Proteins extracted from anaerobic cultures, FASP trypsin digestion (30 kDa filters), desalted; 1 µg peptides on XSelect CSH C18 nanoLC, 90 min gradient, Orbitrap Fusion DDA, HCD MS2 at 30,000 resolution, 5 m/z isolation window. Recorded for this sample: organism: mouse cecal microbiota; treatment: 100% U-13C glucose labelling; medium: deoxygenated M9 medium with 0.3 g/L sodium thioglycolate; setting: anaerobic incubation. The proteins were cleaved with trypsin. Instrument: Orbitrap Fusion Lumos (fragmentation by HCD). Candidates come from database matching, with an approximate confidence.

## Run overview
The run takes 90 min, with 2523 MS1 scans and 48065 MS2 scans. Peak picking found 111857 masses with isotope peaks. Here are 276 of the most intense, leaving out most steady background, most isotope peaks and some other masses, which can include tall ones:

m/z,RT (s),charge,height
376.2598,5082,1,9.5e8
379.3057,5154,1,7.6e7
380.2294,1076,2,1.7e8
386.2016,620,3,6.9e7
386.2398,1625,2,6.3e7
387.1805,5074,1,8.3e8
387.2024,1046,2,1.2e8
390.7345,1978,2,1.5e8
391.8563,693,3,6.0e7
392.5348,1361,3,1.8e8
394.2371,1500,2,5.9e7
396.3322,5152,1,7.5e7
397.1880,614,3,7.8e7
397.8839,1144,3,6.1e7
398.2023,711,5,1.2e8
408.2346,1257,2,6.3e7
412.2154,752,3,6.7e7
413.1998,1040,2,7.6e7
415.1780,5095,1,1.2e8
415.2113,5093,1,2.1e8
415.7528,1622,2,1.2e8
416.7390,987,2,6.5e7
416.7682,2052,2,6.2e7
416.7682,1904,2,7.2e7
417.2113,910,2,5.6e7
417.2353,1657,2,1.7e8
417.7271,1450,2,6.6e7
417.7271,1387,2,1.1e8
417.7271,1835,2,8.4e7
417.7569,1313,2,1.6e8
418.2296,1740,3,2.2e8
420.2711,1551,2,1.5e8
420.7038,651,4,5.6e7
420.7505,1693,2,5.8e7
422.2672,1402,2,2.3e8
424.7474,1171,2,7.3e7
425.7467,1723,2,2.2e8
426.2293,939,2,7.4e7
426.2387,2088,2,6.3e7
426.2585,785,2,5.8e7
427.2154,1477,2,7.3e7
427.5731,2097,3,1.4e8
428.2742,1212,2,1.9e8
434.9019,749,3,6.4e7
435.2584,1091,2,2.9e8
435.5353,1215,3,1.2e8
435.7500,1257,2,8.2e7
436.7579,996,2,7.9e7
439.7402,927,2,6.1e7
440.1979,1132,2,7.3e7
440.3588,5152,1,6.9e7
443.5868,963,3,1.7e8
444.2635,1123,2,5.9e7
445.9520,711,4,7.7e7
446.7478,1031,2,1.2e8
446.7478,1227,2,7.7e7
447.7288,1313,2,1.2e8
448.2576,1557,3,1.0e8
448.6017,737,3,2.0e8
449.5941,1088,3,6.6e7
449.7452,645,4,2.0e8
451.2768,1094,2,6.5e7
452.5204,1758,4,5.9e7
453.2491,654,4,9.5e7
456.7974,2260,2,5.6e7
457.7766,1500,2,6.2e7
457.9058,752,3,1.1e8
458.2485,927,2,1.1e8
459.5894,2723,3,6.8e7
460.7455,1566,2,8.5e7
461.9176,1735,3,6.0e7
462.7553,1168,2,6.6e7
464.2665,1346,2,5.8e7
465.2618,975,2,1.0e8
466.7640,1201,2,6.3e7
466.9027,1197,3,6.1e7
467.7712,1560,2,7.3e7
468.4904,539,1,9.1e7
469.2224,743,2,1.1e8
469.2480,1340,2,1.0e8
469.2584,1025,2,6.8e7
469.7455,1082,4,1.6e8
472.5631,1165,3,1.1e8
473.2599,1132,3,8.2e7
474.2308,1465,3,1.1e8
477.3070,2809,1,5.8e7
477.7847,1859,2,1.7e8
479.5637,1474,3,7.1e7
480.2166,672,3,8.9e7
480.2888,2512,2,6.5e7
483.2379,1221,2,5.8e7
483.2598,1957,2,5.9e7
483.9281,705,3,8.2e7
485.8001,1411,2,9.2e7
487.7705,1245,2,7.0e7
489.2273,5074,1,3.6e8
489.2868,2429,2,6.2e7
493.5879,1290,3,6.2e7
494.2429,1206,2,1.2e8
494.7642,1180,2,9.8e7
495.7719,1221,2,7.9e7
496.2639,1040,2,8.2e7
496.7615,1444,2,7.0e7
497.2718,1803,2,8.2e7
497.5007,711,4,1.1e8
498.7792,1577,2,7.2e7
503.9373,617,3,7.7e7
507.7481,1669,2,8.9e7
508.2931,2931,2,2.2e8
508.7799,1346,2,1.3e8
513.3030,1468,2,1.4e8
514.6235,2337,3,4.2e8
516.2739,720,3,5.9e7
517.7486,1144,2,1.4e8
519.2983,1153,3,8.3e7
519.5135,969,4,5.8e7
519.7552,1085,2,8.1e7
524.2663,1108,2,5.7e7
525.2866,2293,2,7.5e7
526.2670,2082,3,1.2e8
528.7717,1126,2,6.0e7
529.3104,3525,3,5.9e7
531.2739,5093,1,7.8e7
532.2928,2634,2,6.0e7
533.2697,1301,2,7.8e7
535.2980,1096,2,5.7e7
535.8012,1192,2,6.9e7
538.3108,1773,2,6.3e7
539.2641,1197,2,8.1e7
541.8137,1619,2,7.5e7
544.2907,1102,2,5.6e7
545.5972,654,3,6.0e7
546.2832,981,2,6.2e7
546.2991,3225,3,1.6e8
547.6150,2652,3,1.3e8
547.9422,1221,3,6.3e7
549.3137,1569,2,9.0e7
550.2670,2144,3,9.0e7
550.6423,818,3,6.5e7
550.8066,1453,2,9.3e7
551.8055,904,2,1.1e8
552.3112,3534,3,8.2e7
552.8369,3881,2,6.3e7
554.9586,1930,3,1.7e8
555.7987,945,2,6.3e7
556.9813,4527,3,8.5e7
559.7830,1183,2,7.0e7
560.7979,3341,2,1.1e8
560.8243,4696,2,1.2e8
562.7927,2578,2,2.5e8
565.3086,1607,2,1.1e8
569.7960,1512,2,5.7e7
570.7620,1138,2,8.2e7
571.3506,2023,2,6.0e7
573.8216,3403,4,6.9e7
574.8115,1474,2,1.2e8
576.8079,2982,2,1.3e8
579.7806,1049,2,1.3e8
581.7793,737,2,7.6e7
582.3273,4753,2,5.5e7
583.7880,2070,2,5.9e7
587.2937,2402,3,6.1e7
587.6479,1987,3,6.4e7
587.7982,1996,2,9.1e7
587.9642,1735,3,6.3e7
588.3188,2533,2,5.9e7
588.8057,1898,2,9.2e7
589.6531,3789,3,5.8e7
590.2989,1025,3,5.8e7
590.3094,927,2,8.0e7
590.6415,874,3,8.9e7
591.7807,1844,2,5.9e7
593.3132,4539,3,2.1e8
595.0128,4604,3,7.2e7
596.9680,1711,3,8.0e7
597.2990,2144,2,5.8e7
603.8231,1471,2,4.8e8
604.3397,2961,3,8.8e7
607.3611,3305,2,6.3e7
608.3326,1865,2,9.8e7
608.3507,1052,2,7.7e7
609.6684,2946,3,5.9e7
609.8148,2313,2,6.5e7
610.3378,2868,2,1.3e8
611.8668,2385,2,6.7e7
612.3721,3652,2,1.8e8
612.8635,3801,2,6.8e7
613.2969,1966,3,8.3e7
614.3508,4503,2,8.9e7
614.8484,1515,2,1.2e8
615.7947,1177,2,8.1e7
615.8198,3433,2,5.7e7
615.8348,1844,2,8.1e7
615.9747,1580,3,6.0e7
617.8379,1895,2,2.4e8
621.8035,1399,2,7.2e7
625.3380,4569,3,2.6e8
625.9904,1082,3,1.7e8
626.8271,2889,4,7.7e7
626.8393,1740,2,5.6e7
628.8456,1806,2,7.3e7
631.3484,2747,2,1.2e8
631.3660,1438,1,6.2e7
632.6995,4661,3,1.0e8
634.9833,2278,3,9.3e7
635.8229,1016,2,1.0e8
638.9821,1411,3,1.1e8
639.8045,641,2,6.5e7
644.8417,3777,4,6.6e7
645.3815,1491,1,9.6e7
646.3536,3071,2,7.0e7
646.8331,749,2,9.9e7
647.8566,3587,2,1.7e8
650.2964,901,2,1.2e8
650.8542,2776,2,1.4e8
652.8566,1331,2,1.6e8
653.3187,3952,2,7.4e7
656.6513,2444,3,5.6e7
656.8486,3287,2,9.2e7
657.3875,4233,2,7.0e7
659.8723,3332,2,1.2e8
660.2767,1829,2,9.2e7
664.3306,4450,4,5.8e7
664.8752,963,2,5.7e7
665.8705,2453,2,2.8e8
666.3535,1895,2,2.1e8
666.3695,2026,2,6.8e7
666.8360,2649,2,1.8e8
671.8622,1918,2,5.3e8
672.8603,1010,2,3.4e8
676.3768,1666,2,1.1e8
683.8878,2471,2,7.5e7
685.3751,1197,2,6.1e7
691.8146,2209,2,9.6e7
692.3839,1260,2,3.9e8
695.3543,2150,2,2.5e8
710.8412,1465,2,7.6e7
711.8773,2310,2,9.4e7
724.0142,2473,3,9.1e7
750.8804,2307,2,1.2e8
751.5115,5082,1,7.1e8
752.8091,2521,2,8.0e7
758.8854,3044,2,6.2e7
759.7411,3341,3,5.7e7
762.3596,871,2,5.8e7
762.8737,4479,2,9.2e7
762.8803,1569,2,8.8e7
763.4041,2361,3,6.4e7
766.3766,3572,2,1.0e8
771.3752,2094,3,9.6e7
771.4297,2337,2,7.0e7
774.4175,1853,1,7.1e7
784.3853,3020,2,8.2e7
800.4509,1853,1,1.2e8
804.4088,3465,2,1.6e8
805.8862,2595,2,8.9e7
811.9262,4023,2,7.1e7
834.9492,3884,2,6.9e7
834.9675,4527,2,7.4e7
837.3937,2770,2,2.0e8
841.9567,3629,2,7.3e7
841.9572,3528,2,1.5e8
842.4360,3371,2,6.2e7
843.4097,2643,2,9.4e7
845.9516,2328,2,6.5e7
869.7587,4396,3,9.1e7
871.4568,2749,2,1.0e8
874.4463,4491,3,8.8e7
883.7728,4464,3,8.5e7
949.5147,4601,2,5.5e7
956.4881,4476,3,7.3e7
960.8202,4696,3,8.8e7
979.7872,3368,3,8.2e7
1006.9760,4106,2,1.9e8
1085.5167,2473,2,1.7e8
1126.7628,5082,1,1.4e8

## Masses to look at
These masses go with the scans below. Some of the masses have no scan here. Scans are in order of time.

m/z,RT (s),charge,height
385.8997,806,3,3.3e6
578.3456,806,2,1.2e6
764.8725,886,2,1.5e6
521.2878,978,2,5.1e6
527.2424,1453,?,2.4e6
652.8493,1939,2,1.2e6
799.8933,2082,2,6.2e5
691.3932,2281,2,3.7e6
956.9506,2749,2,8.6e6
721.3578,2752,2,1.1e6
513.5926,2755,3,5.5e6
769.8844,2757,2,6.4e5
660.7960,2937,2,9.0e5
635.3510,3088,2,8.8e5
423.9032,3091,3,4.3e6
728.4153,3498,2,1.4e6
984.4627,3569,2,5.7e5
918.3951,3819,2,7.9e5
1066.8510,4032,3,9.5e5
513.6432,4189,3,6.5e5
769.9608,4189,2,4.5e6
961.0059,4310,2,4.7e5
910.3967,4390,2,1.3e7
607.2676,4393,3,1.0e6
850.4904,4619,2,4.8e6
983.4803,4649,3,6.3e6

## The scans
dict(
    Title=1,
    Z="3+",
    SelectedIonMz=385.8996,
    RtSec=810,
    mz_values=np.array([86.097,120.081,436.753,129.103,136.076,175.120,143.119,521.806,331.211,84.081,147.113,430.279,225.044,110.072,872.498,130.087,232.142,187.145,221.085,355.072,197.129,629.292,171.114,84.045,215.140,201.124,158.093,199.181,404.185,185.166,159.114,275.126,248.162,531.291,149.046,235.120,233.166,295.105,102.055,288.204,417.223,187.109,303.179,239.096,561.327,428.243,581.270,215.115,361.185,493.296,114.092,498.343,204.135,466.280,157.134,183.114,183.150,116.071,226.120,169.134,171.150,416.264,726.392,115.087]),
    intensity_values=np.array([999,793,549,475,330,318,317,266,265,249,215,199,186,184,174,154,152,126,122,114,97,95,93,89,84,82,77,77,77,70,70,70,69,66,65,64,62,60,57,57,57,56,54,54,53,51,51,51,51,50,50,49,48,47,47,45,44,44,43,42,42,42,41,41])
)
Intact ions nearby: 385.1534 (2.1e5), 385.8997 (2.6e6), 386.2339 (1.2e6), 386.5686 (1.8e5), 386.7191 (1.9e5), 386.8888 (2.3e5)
Ranking:
* IGLPVRGQSTK: 99%
Assignments: 147.113 = y1 +K | 248.162 = y2 +T | 872.498 = y8 | 436.753 = y8++ | 493.296 = y9++ +L | 521.806 = y10++ +G | 171.114 = b2 +IG | 129.103 = y1-H2O | 130.087 = y1-NH3 | 116.071 = y2-NH3++ | 428.243 = y8-NH3++ | 143.119 = a2 | 84.045 = immonium Q-NH3 | 84.081 = immonium K-NH3 | 86.097 = immonium L/I

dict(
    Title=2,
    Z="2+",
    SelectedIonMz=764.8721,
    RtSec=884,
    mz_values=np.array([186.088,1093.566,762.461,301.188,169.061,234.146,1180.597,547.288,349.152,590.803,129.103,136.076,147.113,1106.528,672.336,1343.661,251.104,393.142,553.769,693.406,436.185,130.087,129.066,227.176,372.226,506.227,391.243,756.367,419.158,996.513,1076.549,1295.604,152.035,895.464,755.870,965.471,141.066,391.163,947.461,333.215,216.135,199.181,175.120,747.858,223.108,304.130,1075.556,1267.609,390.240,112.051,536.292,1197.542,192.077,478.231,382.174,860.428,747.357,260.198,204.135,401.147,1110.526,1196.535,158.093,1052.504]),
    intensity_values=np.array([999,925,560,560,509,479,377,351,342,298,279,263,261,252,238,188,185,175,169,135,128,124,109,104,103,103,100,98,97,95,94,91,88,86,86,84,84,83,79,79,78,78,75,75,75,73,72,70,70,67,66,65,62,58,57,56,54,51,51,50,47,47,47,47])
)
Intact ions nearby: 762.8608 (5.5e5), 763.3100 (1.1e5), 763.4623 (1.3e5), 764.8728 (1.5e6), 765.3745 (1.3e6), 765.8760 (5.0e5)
Ranking:
* GQYSPTSDRGFVSK: 99%
Assignments: 147.113 = y1 +K | 234.146 = y2 +S | 333.215 = y3 +V | 693.406 = y6 +RGF | 895.464 = y8 +SD | 996.513 = y9 +T | 1093.566 = y10 +P | 547.288 = y10++ | 1180.597 = y11 +S | 590.803 = y11++ | 1343.661 = y12 +Y | 672.336 = y12++ | 186.088 = b2 +GQ | 349.152 = b3 +Y | 436.185 = b4 +S | 1196.535 = b11 | 1295.604 = b12 +V | 129.103 = y1-H2O | 130.087 = y1-NH3 | 216.135 = y2-H2O | 1075.556 = y10-H2O | 1076.549 = y10-NH3 | 169.061 = b2-NH3 | 419.158 = b4-NH3 | 158.093 = a2 | 1267.609 = a12 | 755.870 = precursor-H2O++ | 756.367 = precursor-NH3++ | 223.108 = int YS-CO | 251.104 = int YS | 136.076 = immonium Y | 1197.542 = b11 isotope

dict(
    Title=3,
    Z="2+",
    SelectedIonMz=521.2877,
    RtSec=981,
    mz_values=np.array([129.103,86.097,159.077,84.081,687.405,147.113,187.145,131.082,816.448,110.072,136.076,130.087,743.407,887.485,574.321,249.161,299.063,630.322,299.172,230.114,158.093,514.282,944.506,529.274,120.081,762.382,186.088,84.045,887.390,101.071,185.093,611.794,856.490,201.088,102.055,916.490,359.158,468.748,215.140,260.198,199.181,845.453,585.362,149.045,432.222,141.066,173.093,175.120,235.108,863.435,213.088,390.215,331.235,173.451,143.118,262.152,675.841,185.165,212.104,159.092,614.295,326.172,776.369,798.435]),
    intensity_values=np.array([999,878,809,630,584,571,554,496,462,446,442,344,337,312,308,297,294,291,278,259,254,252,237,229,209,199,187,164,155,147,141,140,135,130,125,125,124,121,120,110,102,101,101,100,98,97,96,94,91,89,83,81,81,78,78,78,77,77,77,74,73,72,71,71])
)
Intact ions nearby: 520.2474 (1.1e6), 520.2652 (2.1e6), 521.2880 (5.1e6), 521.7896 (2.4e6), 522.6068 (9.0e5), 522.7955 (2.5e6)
Ranking:
* NALLTPEQR: 99%
Assignments: 175.120 = y1 +R | 432.222 = y3 +EQ | 529.274 = y4 +P | 630.322 = y5 +T | 743.407 = y6 +L | 856.490 = y7 +L | 186.088 = b2 +NA | 299.172 = b3 +L | 158.093 = a2 | 84.045 = immonium E-H2O | 86.097 = immonium L/I | 101.071 = immonium Q | 102.055 = immonium E

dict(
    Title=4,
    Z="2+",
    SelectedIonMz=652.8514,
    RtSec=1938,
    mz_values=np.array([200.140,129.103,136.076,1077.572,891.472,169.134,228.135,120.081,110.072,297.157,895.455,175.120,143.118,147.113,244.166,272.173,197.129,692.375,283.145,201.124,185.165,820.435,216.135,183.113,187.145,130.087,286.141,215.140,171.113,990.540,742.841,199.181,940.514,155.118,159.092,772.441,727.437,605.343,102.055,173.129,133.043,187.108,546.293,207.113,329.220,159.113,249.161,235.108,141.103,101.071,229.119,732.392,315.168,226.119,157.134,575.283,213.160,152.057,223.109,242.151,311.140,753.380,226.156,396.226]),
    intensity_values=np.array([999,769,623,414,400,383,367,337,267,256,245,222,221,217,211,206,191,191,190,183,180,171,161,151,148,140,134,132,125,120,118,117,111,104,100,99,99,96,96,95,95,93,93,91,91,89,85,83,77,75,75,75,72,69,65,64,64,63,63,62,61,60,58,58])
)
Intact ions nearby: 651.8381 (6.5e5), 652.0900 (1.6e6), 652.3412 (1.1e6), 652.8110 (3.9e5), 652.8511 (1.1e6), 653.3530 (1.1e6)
Ranking:
* NISVAQSGYIPR: 99%
Assignments: 175.120 = y1 +R | 272.173 = y2 +P | 605.343 = y5 +GYI | 692.375 = y6 +S | 820.435 = y7 +Q | 891.472 = y8 +A | 990.540 = y9 +V | 1077.572 = y10 +S | 228.135 = b2 +NI | 315.168 = b3 +S | 297.157 = b3-H2O | 396.226 = b4-H2O | 200.140 = a2 | 101.071 = immonium Q | 136.076 = immonium Y

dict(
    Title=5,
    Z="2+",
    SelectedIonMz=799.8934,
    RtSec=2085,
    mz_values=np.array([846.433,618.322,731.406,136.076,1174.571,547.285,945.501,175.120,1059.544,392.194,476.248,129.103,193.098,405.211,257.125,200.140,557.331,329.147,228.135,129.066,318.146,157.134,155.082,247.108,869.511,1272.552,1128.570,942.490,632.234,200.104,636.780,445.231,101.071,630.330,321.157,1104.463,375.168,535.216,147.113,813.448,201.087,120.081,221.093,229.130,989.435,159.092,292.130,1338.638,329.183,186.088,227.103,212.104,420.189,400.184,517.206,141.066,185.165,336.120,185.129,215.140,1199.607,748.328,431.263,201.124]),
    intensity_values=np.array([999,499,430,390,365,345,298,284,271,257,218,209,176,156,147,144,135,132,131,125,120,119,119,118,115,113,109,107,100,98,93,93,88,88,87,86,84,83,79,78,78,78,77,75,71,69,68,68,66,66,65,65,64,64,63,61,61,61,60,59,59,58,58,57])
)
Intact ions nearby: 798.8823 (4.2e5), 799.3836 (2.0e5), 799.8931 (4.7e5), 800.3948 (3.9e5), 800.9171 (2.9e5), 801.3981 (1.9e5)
Ranking:
* AEQAAWEAANPELAK: 90%
Assignments: 147.113 = y1 +K | 557.331 = y5 | 813.448 = y8 +AAN | 942.490 = y9 +E | 1128.570 = y10 +W | 1199.607 = y11 +A | 201.087 = b2 +AE | 329.147 = b3 +Q | 400.184 = b4 +A | 129.103 = y1-H2O | 200.140 = y2-H2O | 201.124 = y2-NH3 | 101.071 = immonium Q | 159.092 = immonium W

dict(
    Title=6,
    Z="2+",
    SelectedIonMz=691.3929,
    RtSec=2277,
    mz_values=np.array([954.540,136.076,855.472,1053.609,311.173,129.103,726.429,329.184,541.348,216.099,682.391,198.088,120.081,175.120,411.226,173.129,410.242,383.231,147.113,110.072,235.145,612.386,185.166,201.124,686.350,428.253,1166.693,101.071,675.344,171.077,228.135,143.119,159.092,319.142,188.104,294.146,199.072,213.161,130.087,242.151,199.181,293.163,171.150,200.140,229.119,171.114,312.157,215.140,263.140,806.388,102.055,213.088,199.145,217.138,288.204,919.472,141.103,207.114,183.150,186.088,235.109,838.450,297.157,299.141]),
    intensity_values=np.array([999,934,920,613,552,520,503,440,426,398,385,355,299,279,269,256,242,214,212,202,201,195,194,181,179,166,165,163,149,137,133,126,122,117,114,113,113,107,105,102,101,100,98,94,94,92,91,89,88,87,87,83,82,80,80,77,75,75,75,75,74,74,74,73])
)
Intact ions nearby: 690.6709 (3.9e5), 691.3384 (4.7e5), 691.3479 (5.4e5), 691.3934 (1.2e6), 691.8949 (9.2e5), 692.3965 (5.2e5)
Ranking:
* QSIVVENAPLGVR: 99%
Assignments: 175.120 = y1 +R | 541.348 = y5 | 612.386 = y6 +A | 726.429 = y7 +N | 855.472 = y8 +E | 954.540 = y9 +V | 1053.609 = y10 +V | 1166.693 = y11 +I | 216.099 = b2 +QS | 329.184 = b3 +I | 428.253 = b4 +V | 838.450 = y8-NH3 | 198.088 = b2-H2O | 199.072 = b2-NH3 | 311.173 = b3-H2O | 312.157 = b3-NH3 | 410.242 = b4-H2O | 411.226 = b4-NH3 | 101.071 = a1 | 188.104 = a2 | 682.391 = precursor-H2O++ | 143.119 = int LG-CO | 171.114 = int LG | 171.150 = int VV-CO | 173.129 = int SI-CO | 185.166 = int IV-CO | 186.088 = int NA | 199.145 = int VV | 201.124 = int SI | 213.161 = int IV | 229.119 = int VE | 102.055 = immonium E

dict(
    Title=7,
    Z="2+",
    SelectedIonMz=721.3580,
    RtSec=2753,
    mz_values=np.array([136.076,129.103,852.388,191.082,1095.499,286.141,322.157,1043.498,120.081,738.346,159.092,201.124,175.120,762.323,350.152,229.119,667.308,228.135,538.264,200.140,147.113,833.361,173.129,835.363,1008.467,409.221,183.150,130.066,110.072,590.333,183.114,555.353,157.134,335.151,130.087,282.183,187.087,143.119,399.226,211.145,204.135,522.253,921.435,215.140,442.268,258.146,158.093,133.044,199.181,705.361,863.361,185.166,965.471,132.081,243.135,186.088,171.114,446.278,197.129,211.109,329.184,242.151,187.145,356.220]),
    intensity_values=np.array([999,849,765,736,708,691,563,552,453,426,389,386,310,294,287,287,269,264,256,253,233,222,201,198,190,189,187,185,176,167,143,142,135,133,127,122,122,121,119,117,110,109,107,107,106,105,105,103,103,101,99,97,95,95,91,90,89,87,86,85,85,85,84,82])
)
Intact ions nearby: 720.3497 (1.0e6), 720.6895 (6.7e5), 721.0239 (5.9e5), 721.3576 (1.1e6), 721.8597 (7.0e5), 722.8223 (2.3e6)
Ranking:
* DLGLPIAPSQDC(+57.02)R: 95%
Assignments: 175.120 = y1 +R | 335.151 = y2 +C(+57.02) | 762.323 = y6 | 833.361 = y7 +A | 1043.498 = y9 +PI | 522.253 = y9++ | 229.119 = b2 +DL | 286.141 = b3 +G | 399.226 = b4 +L | 158.093 = y1-NH3 | 211.109 = b2-H2O | 201.124 = a2 | 258.146 = a3 | 282.183 = int PIA | 133.044 = immonium C(cam)

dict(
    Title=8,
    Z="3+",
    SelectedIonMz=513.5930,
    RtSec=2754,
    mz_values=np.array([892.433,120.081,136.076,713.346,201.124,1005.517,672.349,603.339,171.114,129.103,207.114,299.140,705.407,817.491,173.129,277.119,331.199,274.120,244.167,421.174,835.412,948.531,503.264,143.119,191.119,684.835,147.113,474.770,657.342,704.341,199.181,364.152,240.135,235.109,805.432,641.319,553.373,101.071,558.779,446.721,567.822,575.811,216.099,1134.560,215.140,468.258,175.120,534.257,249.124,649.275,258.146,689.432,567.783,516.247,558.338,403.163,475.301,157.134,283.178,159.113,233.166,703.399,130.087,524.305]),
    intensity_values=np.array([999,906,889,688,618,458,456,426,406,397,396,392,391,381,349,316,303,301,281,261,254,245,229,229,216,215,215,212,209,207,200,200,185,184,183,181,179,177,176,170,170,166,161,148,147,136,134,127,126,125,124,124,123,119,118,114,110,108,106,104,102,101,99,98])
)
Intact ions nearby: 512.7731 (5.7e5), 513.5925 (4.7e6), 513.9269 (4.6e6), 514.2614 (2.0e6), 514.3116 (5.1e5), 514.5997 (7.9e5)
Ranking:
* IGSFELGYGFHSPK: 99%
Assignments: 147.113 = y1 +K | 244.167 = y2 +P | 331.199 = y3 +S | 468.258 = y4 +H | 672.349 = y6 +GF | 835.412 = y7 +Y | 892.433 = y8 +G | 446.721 = y8++ | 1005.517 = y9 +L | 503.264 = y9++ | 1134.560 = y10 +E | 567.783 = y10++ | 641.319 = y11++ +F | 684.835 = y12++ +S | 713.346 = y13++ +G | 171.114 = b2 +IG | 258.146 = b3 +S | 534.257 = b5 +FE | 129.103 = y1-H2O | 130.087 = y1-NH3 | 558.779 = y10-H2O++ | 704.341 = y13-H2O++ | 240.135 = b3-H2O | 516.247 = b5-H2O | 143.119 = a2 | 207.114 = int SF-CO | 235.109 = int SF | 249.124 = int FE-CO | 277.119 = int FE | 364.152 = int SFE | 421.174 = int GSFE | 120.081 = immonium F | 136.076 = immonium Y

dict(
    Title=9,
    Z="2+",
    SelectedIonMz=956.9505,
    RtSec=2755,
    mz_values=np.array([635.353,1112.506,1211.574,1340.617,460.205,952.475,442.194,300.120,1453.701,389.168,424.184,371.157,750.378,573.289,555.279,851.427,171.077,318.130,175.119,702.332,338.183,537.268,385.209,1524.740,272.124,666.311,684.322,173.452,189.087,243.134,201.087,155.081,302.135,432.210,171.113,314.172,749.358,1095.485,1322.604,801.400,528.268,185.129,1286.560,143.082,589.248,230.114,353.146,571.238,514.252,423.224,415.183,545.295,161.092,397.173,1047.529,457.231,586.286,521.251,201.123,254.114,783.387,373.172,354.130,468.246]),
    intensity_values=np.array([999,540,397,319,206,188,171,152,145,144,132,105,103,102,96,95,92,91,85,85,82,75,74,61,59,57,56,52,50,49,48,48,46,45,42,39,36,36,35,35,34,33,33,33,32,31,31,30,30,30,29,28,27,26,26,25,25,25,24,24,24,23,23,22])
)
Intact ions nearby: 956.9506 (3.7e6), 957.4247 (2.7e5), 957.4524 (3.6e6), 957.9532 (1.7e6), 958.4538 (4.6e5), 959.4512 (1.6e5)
Ranking:
* STEAALEVC(+57.02)TTDPSLYR: 99%
Assignments: 175.119 = y1 +R | 338.183 = y2 +Y | 635.353 = y5 +PSL | 750.378 = y6 +D | 851.427 = y7 +T | 952.475 = y8 +T | 1112.506 = y9 +C(+57.02) | 1211.574 = y10 +V | 1340.617 = y11 +E | 1453.701 = y12 +L | 1524.740 = y13 +A | 189.087 = b2 +ST | 318.130 = b3 +E | 389.168 = b4 +A | 460.205 = b5 +A | 573.289 = b6 +L | 702.332 = b7 +E | 801.400 = b8 +V | 1095.485 = y9-NH3 | 1322.604 = y11-H2O | 171.077 = b2-H2O | 300.120 = b3-H2O | 371.157 = b4-H2O | 442.194 = b5-H2O | 555.279 = b6-H2O | 684.322 = b7-H2O | 783.387 = b8-H2O | 161.092 = a2 | 432.210 = a5 | 545.295 = a6 | 143.082 = int AA | 185.129 = int AL | 201.087 = int EA | 201.123 = int SL | 243.134 = int LE | 254.114 = int EAA-H2O | 272.124 = int EAA | 302.135 = int TEA | 314.172 = int ALE | 373.172 = int TEAA | 385.209 = int EAAL | 415.183 = int TTDP

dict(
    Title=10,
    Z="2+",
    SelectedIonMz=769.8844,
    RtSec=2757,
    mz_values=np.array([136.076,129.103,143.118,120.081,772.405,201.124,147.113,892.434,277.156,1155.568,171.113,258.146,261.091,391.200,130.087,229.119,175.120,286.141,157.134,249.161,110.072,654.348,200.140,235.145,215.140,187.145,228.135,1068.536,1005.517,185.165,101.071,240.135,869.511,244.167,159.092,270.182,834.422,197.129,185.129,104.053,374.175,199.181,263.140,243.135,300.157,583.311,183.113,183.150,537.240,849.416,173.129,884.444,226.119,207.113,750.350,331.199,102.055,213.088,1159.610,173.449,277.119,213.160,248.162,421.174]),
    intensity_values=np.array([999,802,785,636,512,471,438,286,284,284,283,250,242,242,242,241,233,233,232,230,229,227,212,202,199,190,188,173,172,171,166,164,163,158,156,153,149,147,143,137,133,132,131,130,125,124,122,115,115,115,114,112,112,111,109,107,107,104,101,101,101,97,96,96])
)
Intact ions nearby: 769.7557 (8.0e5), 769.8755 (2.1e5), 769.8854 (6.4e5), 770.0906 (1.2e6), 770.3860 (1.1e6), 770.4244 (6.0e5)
The same neutral mass as scan 8, at another charge and at about the same time. Recurring here: scan 8's b2, b3, y1, y2, y3, y8 and y9.
Ranking:
* IGSFELGYGFHSPK: 99%
Assignments: 147.113 = y1 +K | 244.167 = y2 +P | 331.199 = y3 +S | 892.434 = y8 | 1005.517 = y9 +L | 171.113 = b2 +IG | 258.146 = b3 +S | 129.103 = y1-H2O | 130.087 = y1-NH3 | 240.135 = b3-H2O | 849.416 = b8-H2O | 143.118 = a2 | 300.157 = int ELG | 391.200 = int LGYG | 421.174 = int GSFE | 102.055 = immonium E | 110.072 = immonium H | 120.081 = immonium F | 136.076 = immonium Y
Likely co-fragmented peptide: GIDIKDKVVAISGSGNVATYTAK (3+), giving 286.141 = b3 | 583.311 = y5 | 654.348 = y6 | 869.511 = b8 | 1068.536 = y11 | 1155.568 = y12

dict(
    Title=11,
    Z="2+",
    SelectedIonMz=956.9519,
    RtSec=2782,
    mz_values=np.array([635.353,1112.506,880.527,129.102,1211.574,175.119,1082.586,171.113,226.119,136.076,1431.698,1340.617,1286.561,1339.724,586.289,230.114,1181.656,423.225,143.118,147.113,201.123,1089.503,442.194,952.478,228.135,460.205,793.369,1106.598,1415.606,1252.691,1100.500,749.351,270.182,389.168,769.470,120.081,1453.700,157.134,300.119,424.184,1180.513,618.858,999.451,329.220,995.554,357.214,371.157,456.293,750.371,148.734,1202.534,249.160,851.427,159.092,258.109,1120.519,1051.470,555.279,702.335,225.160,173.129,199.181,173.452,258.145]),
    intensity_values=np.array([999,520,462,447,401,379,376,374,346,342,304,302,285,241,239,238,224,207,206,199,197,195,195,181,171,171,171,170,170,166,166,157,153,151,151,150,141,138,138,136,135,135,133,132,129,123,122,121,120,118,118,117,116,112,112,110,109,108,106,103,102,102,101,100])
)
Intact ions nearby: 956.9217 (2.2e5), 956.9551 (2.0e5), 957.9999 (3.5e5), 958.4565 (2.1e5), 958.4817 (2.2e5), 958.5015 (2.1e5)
Same precursor as scan 9 and at about the same time. The peaks in common include that scan's y1, y5, y7, y8, y9, y10, y11 and y12.
Ranking:
* STEAALEVC(+57.02)TTDPSLYR: 99%
Assignments: 175.119 = y1 +R | 635.353 = y5 | 851.427 = y7 +TD | 952.478 = y8 +T | 1112.506 = y9 +C(+57.02) | 1211.574 = y10 +V | 1340.617 = y11 +E | 1453.700 = y12 +L | 389.168 = b4 | 460.205 = b5 +A | 702.335 = b7 +LE | 300.119 = b3-H2O | 371.157 = b4-H2O | 442.194 = b5-H2O | 555.279 = b6-H2O | 136.076 = immonium Y

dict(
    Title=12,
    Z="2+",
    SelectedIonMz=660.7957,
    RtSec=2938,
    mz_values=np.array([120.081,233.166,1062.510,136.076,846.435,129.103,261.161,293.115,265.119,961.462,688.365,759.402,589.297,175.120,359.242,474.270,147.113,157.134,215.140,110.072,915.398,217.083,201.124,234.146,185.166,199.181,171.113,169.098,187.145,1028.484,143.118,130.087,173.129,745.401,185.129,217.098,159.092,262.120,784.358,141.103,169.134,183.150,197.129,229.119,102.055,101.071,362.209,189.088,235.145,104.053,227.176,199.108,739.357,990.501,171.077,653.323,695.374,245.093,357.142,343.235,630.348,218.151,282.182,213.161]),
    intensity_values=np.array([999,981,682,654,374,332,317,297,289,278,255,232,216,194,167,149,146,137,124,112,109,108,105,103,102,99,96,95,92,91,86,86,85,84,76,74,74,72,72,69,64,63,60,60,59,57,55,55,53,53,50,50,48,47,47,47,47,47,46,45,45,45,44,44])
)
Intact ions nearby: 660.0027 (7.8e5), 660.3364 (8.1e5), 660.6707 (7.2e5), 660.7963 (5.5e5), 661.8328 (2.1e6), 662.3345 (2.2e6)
Ranking:
* YEIMMDEYVK: 99%
Assignments: 147.113 = y1 +K | 653.323 = y5 | 784.358 = y6 +M | 915.398 = y7 +M | 1028.484 = y8 +I | 293.115 = b2 +YE | 129.103 = y1-H2O | 130.087 = y1-NH3 | 265.119 = a2 | 102.055 = immonium E | 104.053 = immonium M | 136.076 = immonium Y

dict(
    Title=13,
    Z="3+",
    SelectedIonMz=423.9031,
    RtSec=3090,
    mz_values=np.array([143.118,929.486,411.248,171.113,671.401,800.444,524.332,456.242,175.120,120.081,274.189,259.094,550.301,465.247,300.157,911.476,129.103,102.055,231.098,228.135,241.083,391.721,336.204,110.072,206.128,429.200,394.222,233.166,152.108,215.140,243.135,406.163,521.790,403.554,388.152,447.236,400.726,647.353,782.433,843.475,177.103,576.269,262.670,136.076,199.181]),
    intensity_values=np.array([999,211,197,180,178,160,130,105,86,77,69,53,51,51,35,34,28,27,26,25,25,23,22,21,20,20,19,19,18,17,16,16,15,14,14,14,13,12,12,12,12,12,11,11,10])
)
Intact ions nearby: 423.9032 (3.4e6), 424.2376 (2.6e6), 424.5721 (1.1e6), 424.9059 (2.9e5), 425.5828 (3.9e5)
Ranking:
* AVGIEEFIHVR: 99%
Assignments: 175.120 = y1 +R | 274.189 = y2 +V | 411.248 = y3 +H | 206.128 = y3++ | 524.332 = y4 +I | 262.670 = y4++ | 671.401 = y5 +F | 336.204 = y5++ | 800.444 = y6 +E | 400.726 = y6++ | 929.486 = y7 +E | 465.247 = y7++ | 521.790 = y8++ +I | 550.301 = y9++ +G | 171.113 = b2 +AV | 228.135 = b3 +G | 394.222 = y3-NH3 | 782.433 = y6-H2O | 391.721 = y6-H2O++ | 911.476 = y7-H2O | 456.242 = y7-H2O++ | 143.118 = a2 | 215.140 = int IE-CO | 231.098 = int EE-CO | 241.083 = int EE-H2O | 243.135 = int IE | 259.094 = int EE | 300.157 = int GIE | 388.152 = int EEF-H2O | 406.163 = int EEF | 429.200 = int GIEE | 102.055 = immonium E | 110.072 = immonium H | 120.081 = immonium F

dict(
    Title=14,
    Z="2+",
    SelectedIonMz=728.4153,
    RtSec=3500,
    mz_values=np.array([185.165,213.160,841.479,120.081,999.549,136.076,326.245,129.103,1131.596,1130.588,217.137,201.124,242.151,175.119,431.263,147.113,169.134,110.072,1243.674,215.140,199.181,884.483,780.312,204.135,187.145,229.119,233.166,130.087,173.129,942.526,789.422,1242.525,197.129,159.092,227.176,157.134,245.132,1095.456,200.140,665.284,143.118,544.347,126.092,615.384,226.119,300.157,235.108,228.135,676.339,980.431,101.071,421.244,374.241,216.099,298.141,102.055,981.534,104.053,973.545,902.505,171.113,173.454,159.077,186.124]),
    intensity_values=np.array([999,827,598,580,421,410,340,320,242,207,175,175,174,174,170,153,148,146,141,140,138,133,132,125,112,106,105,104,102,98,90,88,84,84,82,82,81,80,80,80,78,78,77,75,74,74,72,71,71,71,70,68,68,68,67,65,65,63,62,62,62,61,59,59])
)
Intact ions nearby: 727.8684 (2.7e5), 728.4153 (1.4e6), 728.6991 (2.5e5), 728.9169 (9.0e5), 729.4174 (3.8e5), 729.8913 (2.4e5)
Ranking:
* VILMGTPEALGGIGK: 99%
Assignments: 147.113 = y1 +K | 204.135 = y2 +G | 374.241 = y4 +GI | 431.263 = y5 +G | 544.347 = y6 +L | 615.384 = y7 +A | 841.479 = y9 +PE | 421.244 = y9++ | 942.526 = y10 +T | 999.549 = y11 +G | 1130.588 = y12 +M | 1243.674 = y13 +L | 213.160 = b2 +VI | 326.245 = b3 +L | 129.103 = y1-H2O | 130.087 = y1-NH3 | 186.124 = y2-H2O | 981.534 = y11-H2O | 185.165 = a2 | 143.118 = int LG-CO | 159.077 = int GT | 171.113 = int LG | 199.181 = int IL-CO | 217.137 = int LM-CO | 227.176 = int IL | 228.135 = int LGG | 242.151 = int ALG | 245.132 = int LM | 298.141 = int PEA | 102.055 = immonium E | 104.053 = immonium M | 1131.596 = y12 isotope

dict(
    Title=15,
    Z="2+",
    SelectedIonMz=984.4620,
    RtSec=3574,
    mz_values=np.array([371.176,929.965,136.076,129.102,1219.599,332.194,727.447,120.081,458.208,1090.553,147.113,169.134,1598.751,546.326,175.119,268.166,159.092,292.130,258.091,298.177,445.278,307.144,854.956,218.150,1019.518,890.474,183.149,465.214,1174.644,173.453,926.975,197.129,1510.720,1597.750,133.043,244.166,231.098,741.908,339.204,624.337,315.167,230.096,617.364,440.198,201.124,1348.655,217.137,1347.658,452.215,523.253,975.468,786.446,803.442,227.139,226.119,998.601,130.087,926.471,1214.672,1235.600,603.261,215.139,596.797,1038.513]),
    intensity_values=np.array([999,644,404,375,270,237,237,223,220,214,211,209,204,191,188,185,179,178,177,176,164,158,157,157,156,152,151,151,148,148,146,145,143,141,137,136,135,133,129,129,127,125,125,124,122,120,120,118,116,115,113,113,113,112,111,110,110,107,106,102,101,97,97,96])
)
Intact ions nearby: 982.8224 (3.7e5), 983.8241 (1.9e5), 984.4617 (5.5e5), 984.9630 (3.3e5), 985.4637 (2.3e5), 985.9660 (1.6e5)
Ranking:
* C(+57.02)PISYQEAESWATLNAK: 99%
Assignments: 147.113 = y1 +K | 218.150 = y2 +A | 332.194 = y3 +N | 445.278 = y4 +L | 546.326 = y5 +T | 617.364 = y6 +A | 803.442 = y7 +W | 890.474 = y8 +S | 1019.518 = y9 +E | 1090.553 = y10 +A | 1219.599 = y11 +E | 1347.658 = y12 +Q | 1510.720 = y13 +Y | 1597.750 = y14 +S | 258.091 = b2 +C(+57.02)P | 371.176 = b3 +I | 458.208 = b4 +S | 129.102 = y1-H2O | 130.087 = y1-NH3 | 201.124 = y2-NH3 | 315.167 = y3-NH3 | 440.198 = b4-H2O | 603.261 = b5-H2O | 133.043 = a1 | 230.096 = a2 | 975.468 = precursor-H2O++ | 197.129 = int TL-H2O | 215.139 = int TL | 292.130 = int YQ | 298.177 = int PIS | 136.076 = immonium Y | 159.092 = immonium W | 1348.655 = y12 isotope | 1598.751 = y14 isotope

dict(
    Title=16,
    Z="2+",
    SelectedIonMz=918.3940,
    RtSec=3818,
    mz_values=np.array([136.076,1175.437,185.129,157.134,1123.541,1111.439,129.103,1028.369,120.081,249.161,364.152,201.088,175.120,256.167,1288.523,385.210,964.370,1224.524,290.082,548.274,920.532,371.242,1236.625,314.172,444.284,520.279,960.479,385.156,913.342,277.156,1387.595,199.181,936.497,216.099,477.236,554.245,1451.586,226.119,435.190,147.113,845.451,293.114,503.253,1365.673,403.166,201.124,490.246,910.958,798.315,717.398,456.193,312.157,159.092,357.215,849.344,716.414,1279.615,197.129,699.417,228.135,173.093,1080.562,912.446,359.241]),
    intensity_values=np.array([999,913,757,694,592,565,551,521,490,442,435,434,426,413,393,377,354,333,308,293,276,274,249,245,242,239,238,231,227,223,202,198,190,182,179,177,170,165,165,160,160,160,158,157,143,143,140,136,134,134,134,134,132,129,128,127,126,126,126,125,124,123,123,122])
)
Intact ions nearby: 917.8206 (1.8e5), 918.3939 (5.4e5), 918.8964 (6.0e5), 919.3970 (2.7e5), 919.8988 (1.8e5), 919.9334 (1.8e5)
Ranking:
* ALAEYLFDDEDM(+15.99)MTR: 55%
* ALAEYLFDDEDMM(+15.99)TR: 40%
Assignments, taking the likeliest candidate: 175.120 = y1 +R | 554.245 = y4 +M(+15.99)MT | 798.315 = y6 +ED | 913.342 = y7 +D | 1028.369 = y8 +D | 1175.437 = y9 +F | 1288.523 = y10 +L | 1451.586 = y11 +Y | 185.129 = b2 +AL | 256.167 = b3 +A | 385.210 = b4 +E | 548.274 = b5 +Y | 490.246 = y4-CH4SO | 849.344 = y7-CH4SO | 964.370 = y8-CH4SO | 1111.439 = y9-CH4SO | 1224.524 = y10-CH4SO | 1387.595 = y11-CH4SO | 157.134 = a2 | 357.215 = a4 | 520.279 = a5 | 314.172 = int LAE | 364.152 = int AEY | 477.236 = int LAEY | 120.081 = immonium F | 136.076 = immonium Y

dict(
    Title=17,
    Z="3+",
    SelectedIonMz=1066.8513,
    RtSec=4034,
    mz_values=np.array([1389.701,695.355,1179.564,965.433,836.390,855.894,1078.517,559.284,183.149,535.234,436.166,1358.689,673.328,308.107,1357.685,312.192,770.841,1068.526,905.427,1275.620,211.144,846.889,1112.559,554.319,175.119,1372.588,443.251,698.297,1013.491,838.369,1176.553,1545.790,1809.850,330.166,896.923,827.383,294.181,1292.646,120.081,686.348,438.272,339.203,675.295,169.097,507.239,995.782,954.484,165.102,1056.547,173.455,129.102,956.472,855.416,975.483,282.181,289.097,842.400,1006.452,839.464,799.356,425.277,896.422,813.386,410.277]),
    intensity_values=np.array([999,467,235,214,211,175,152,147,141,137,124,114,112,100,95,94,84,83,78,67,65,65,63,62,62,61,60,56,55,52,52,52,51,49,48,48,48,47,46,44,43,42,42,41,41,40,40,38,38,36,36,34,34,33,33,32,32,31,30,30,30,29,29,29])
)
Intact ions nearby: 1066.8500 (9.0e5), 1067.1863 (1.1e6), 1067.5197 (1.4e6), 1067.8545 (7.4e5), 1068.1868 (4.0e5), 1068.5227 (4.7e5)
Ranking:
* FC(+57.02)QVYSADKGDTPALGVPITLEYNPTADR: 99%
Assignments: 175.119 = y1 +R | 559.284 = y5 | 673.328 = y6 +N | 836.390 = y7 +Y | 965.433 = y8 +E | 1078.517 = y9 +L | 1179.564 = y10 +T | 1292.646 = y11 +I | 1389.701 = y12 +P | 695.355 = y12++ | 1545.790 = y14 +GV | 308.107 = b2 +FC(+57.02) | 436.166 = b3 +Q | 535.234 = b4 +V | 698.297 = b5 +Y | 1372.588 = b12 | 770.841 = b14++ +PA | 827.383 = b15++ +L | 855.894 = b16++ +G | 1809.850 = b17 +V | 905.427 = b17++ | 1275.620 = y11-NH3 | 686.348 = y12-H2O++ | 846.889 = b16-H2O++ | 896.422 = b17-H2O++ | 896.923 = b17-NH3++ | 507.239 = a4 | 169.097 = int PA | 183.149 = int PI-CO | 211.144 = int PI | 282.181 = int PAL | 289.097 = int C(+57.02)Q | 294.181 = int PIT-H2O | 312.192 = int PIT | 339.203 = int PALG | 425.277 = int PITL | 438.272 = int PALGV | 554.319 = int PITLE | 120.081 = immonium F

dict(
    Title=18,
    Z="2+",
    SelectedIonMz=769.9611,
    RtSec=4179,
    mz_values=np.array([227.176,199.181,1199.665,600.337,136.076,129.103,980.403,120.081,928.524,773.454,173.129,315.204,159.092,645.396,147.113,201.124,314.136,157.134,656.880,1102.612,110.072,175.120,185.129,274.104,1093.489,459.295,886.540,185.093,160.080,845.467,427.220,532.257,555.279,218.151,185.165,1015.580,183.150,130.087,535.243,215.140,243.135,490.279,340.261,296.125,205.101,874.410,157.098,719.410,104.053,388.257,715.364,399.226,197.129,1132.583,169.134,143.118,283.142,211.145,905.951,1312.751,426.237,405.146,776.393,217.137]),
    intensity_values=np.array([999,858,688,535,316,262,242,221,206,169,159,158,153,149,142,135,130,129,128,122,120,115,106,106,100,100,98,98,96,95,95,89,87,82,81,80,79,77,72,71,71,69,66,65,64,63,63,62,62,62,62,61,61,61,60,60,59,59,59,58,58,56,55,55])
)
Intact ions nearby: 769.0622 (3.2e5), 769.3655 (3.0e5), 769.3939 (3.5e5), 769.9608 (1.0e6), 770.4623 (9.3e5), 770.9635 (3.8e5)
Ranking:
* IIIPSEIQSVAGLAK: 99%
Assignments: 147.113 = y1 +K | 218.151 = y2 +A | 388.257 = y4 +GL | 459.295 = y5 +A | 645.396 = y7 +SV | 773.454 = y8 +Q | 886.540 = y9 +I | 1015.580 = y10 +E | 1102.612 = y11 +S | 1199.665 = y12 +P | 600.337 = y12++ | 1312.751 = y13 +I | 656.880 = y13++ | 227.176 = b2 +II | 340.261 = b3 +I | 129.103 = y1-H2O | 130.087 = y1-NH3 | 201.124 = y2-NH3 | 199.181 = a2 | 157.098 = int PS-CO | 157.134 = int LA-CO | 183.150 = int IP-CO | 185.093 = int PS | 185.129 = int LA | 211.145 = int IP | 215.140 = int EI-CO | 243.135 = int EI | 296.125 = int PSE-H2O | 314.136 = int PSE | 427.220 = int IPSE | 555.279 = int PSEIQ

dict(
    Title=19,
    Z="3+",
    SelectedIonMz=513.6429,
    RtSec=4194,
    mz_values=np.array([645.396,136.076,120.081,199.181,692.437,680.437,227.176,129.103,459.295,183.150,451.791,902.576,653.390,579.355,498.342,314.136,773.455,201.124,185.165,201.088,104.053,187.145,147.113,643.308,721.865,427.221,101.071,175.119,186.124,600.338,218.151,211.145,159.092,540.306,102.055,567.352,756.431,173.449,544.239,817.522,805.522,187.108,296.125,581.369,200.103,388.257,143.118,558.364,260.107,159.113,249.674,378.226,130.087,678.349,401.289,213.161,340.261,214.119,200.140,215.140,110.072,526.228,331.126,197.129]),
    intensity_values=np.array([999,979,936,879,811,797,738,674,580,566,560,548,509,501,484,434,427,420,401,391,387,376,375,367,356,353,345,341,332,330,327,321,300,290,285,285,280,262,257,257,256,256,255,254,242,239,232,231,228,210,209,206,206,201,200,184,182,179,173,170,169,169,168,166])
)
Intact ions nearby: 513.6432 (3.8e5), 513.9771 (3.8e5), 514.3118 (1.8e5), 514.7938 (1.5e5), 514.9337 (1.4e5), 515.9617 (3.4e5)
The same neutral mass as scan 18, at another charge and at about the same time. The peaks in common include that scan's b3, y1, y2, y4, y5, y7, y8 and y12++.
Ranking:
* IIIPSEIQSVAGLAK: 99%
Assignments: 147.113 = y1 +K | 218.151 = y2 +A | 388.257 = y4 +GL | 459.295 = y5 +A | 558.364 = y6 +V | 645.396 = y7 +S | 773.455 = y8 +Q | 600.338 = y12++ | 227.176 = b2 +II | 340.261 = b3 +I | 653.390 = b6 +PSE | 129.103 = y1-H2O | 130.087 = y1-NH3 | 200.140 = y2-H2O | 201.124 = y2-NH3 | 756.431 = y8-NH3 | 378.226 = y8-H2O++ | 199.181 = a2 | 296.125 = int PSE-H2O | 314.136 = int PSE | 427.221 = int IPSE | 101.071 = immonium Q | 102.055 = immonium E

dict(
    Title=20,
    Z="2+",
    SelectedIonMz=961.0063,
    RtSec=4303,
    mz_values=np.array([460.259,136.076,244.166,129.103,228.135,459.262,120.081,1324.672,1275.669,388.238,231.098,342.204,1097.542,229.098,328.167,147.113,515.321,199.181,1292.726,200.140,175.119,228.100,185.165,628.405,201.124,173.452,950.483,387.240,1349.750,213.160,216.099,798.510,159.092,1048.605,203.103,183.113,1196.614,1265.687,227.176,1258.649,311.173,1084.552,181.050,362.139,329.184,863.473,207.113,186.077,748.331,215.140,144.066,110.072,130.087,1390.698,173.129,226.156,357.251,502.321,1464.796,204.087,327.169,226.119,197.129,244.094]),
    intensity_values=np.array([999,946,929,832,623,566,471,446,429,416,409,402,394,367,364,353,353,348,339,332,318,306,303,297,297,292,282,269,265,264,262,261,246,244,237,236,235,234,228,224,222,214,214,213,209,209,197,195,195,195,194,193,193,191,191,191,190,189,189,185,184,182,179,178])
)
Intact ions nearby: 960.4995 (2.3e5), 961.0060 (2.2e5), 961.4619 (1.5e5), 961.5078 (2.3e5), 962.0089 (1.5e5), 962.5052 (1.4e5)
Ranking:
* INTENGPFSYAVLGTLPK: 99%
Assignments: 147.113 = y1 +K | 244.166 = y2 +P | 357.251 = y3 +L | 515.321 = y5 +GT | 628.405 = y6 +L | 798.510 = y8 +AV | 1048.605 = y10 +SY | 1292.726 = y12 +PF | 1349.750 = y13 +G | 228.135 = b2 +IN | 329.184 = b3 +T | 129.103 = y1-H2O | 130.087 = y1-NH3 | 226.156 = y2-H2O | 311.173 = b3-H2O | 200.140 = a2 | 120.081 = immonium F | 136.076 = immonium Y

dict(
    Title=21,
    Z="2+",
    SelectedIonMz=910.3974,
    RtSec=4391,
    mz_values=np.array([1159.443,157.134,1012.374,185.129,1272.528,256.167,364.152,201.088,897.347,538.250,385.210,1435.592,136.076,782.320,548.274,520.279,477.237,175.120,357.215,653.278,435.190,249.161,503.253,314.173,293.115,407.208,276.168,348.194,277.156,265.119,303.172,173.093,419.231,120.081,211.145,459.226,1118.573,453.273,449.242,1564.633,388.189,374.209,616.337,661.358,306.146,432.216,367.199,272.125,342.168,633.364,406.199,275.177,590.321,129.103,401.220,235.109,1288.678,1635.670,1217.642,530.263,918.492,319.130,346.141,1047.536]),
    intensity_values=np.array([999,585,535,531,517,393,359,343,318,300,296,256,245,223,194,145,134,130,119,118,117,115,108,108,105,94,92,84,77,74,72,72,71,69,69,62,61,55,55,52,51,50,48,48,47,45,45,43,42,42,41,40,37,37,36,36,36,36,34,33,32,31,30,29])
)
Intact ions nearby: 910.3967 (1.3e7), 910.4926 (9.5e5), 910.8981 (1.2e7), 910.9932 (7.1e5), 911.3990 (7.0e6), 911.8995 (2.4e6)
Ranking:
* ALAEYLFDDEDMMTR: 99%
Assignments: 175.120 = y1 +R | 276.168 = y2 +T | 407.208 = y3 +M | 538.250 = y4 +M | 653.278 = y5 +D | 782.320 = y6 +E | 897.347 = y7 +D | 1012.374 = y8 +D | 1159.443 = y9 +F | 1272.528 = y10 +L | 1435.592 = y11 +Y | 1564.633 = y12 +E | 1635.670 = y13 +A | 185.129 = b2 +AL | 256.167 = b3 +A | 385.210 = b4 +E | 548.274 = b5 +Y | 661.358 = b6 +L | 367.199 = b4-H2O | 530.263 = b5-H2O | 157.134 = a2 | 357.215 = a4 | 520.279 = a5 | 633.364 = a6 | 173.093 = int AE-CO | 201.088 = int AE | 249.161 = int YL-CO | 265.119 = int EY-CO | 277.156 = int YL | 293.115 = int EY | 314.173 = int LAE | 346.141 = int AEY-H2O | 364.152 = int AEY | 388.189 = int EYL-H2O | 406.199 = int EYL | 477.237 = int LAEY | 120.081 = immonium F | 136.076 = immonium Y
Likely co-fragmented peptide: GFTILAVAEGAISKEDAK (2+), giving 306.146 = b3 | 419.231 = b4 | 590.321 = y5 | 918.492 = y9 | 1047.536 = y10 | 1118.573 = y11 | 1217.642 = y12 | 1288.678 = y13

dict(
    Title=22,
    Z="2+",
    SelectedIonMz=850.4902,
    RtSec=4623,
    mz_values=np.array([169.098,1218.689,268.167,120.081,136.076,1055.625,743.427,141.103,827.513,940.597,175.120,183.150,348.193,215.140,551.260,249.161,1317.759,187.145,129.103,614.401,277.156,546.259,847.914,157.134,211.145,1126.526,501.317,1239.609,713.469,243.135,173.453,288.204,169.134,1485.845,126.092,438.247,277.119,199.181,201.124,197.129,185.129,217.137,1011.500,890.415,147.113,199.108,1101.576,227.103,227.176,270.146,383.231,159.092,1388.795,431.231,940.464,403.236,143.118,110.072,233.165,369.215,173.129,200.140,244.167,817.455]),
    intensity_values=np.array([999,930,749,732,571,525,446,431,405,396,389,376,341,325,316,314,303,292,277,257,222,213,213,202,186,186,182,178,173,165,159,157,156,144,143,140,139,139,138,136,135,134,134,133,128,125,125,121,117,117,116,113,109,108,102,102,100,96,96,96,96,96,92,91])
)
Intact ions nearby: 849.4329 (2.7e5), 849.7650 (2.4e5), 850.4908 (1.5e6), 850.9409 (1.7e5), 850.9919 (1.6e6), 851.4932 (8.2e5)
Ranking:
* ITPAVYDLNVLNVLR: 99%
Assignments: 175.120 = y1 +R | 288.204 = y2 +L | 501.317 = y4 +NV | 614.401 = y5 +L | 713.469 = y6 +V | 827.513 = y7 +N | 940.597 = y8 +L | 1055.625 = y9 +D | 1218.689 = y10 +Y | 1317.759 = y11 +V | 1388.795 = y12 +A | 1485.845 = y13 +P | 743.427 = y13++ | 215.140 = b2 +IT | 383.231 = b4 +PA | 197.129 = b2-H2O | 187.145 = a2 | 268.167 = int PAV | 270.146 = int TPA | 369.215 = int TPAV | 431.231 = int PAVY | 546.259 = int PAVYD | 136.076 = immonium Y

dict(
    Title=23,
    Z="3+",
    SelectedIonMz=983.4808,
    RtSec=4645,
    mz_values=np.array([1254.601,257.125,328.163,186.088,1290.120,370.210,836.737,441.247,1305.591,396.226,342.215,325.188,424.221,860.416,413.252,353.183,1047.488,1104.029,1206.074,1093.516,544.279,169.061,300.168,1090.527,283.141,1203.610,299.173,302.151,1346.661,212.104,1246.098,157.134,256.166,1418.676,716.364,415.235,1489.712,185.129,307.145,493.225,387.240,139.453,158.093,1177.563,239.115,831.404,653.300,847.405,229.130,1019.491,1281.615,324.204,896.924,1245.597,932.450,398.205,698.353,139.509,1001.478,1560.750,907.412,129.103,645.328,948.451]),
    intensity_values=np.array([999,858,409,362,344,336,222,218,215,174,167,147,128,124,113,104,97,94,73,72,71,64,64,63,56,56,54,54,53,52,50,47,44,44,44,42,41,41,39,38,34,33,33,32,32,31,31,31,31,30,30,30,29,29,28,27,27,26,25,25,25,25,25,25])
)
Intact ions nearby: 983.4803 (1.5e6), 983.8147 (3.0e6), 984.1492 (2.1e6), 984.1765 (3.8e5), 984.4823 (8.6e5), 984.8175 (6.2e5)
Ranking:
* ANAIAPGFIETAMTAALPDSVREEWC(+57.02)K: 98%
Assignments: 307.145 = y2 +C(+57.02)K | 493.225 = y3 +W | 907.412 = y6 +REE | 1093.516 = y8 +SV | 1305.591 = y10 +PD | 653.300 = y10++ | 1418.676 = y11 +L | 1489.712 = y12 +A | 1560.750 = y13 +A | 831.404 = y14++ +T | 896.924 = y15++ +M | 932.450 = y16++ +A | 1047.488 = y18++ +ET | 1104.029 = y19++ +I | 1177.563 = y20++ +F | 1206.074 = y21++ +G | 1254.601 = y22++ +P | 1290.120 = y23++ +A | 1346.661 = y24++ +I | 186.088 = b2 +AN | 257.125 = b3 +A | 370.210 = b4 +I | 441.247 = b5 +A | 129.103 = y1-H2O | 1245.597 = y22-H2O++ | 1246.098 = y22-NH3++ | 1281.615 = y23-NH3++ | 169.061 = b2-NH3 | 239.115 = b3-H2O | 353.183 = b4-NH3 | 424.221 = b5-NH3 | 158.093 = a2 | 229.130 = a3 | 342.215 = a4 | 413.252 = a5 | 157.134 = int AI-CO | 185.129 = int AI | 256.166 = int AIA | 299.173 = int NAI | 302.151 = int PGF | 415.235 = int PGFI | 544.279 = int PGFIE | 645.328 = int PGFIET

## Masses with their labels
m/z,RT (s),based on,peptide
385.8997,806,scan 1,IGLPVRGQSTK
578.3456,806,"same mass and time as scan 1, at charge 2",IGLPVRGQSTK
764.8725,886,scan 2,GQYSPTSDRGFVSK
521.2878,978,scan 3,NALLTPEQR
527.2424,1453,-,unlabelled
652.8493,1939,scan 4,NISVAQSGYIPR
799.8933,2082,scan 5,AEQAAWEAANPELAK
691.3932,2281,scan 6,QSIVVENAPLGVR
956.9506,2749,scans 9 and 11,STEAALEVC(+57.02)TTDPSLYR
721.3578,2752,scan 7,DLGLPIAPSQDC(+57.02)R
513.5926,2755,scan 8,IGSFELGYGFHSPK
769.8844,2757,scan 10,IGSFELGYGFHSPK
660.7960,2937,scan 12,YEIMMDEYVK
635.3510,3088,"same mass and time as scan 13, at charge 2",AVGIEEFIHVR
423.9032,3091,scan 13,AVGIEEFIHVR
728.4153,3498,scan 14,VILMGTPEALGGIGK
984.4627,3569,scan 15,C(+57.02)PISYQEAESWATLNAK
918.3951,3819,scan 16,ALAEYLFDDEDM(+15.99)MTR (site uncertain)
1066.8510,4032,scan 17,FC(+57.02)QVYSADKGDTPALGVPITLEYNPTADR
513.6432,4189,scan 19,IIIPSEIQSVAGLAK
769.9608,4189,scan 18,IIIPSEIQSVAGLAK
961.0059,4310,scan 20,INTENGPFSYAVLGTLPK
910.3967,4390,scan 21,ALAEYLFDDEDMMTR
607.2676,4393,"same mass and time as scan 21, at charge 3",ALAEYLFDDEDMMTR
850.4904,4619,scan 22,ITPAVYDLNVLNVLR
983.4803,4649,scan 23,ANAIAPGFIETAMTAALPDSVREEWC(+57.02)K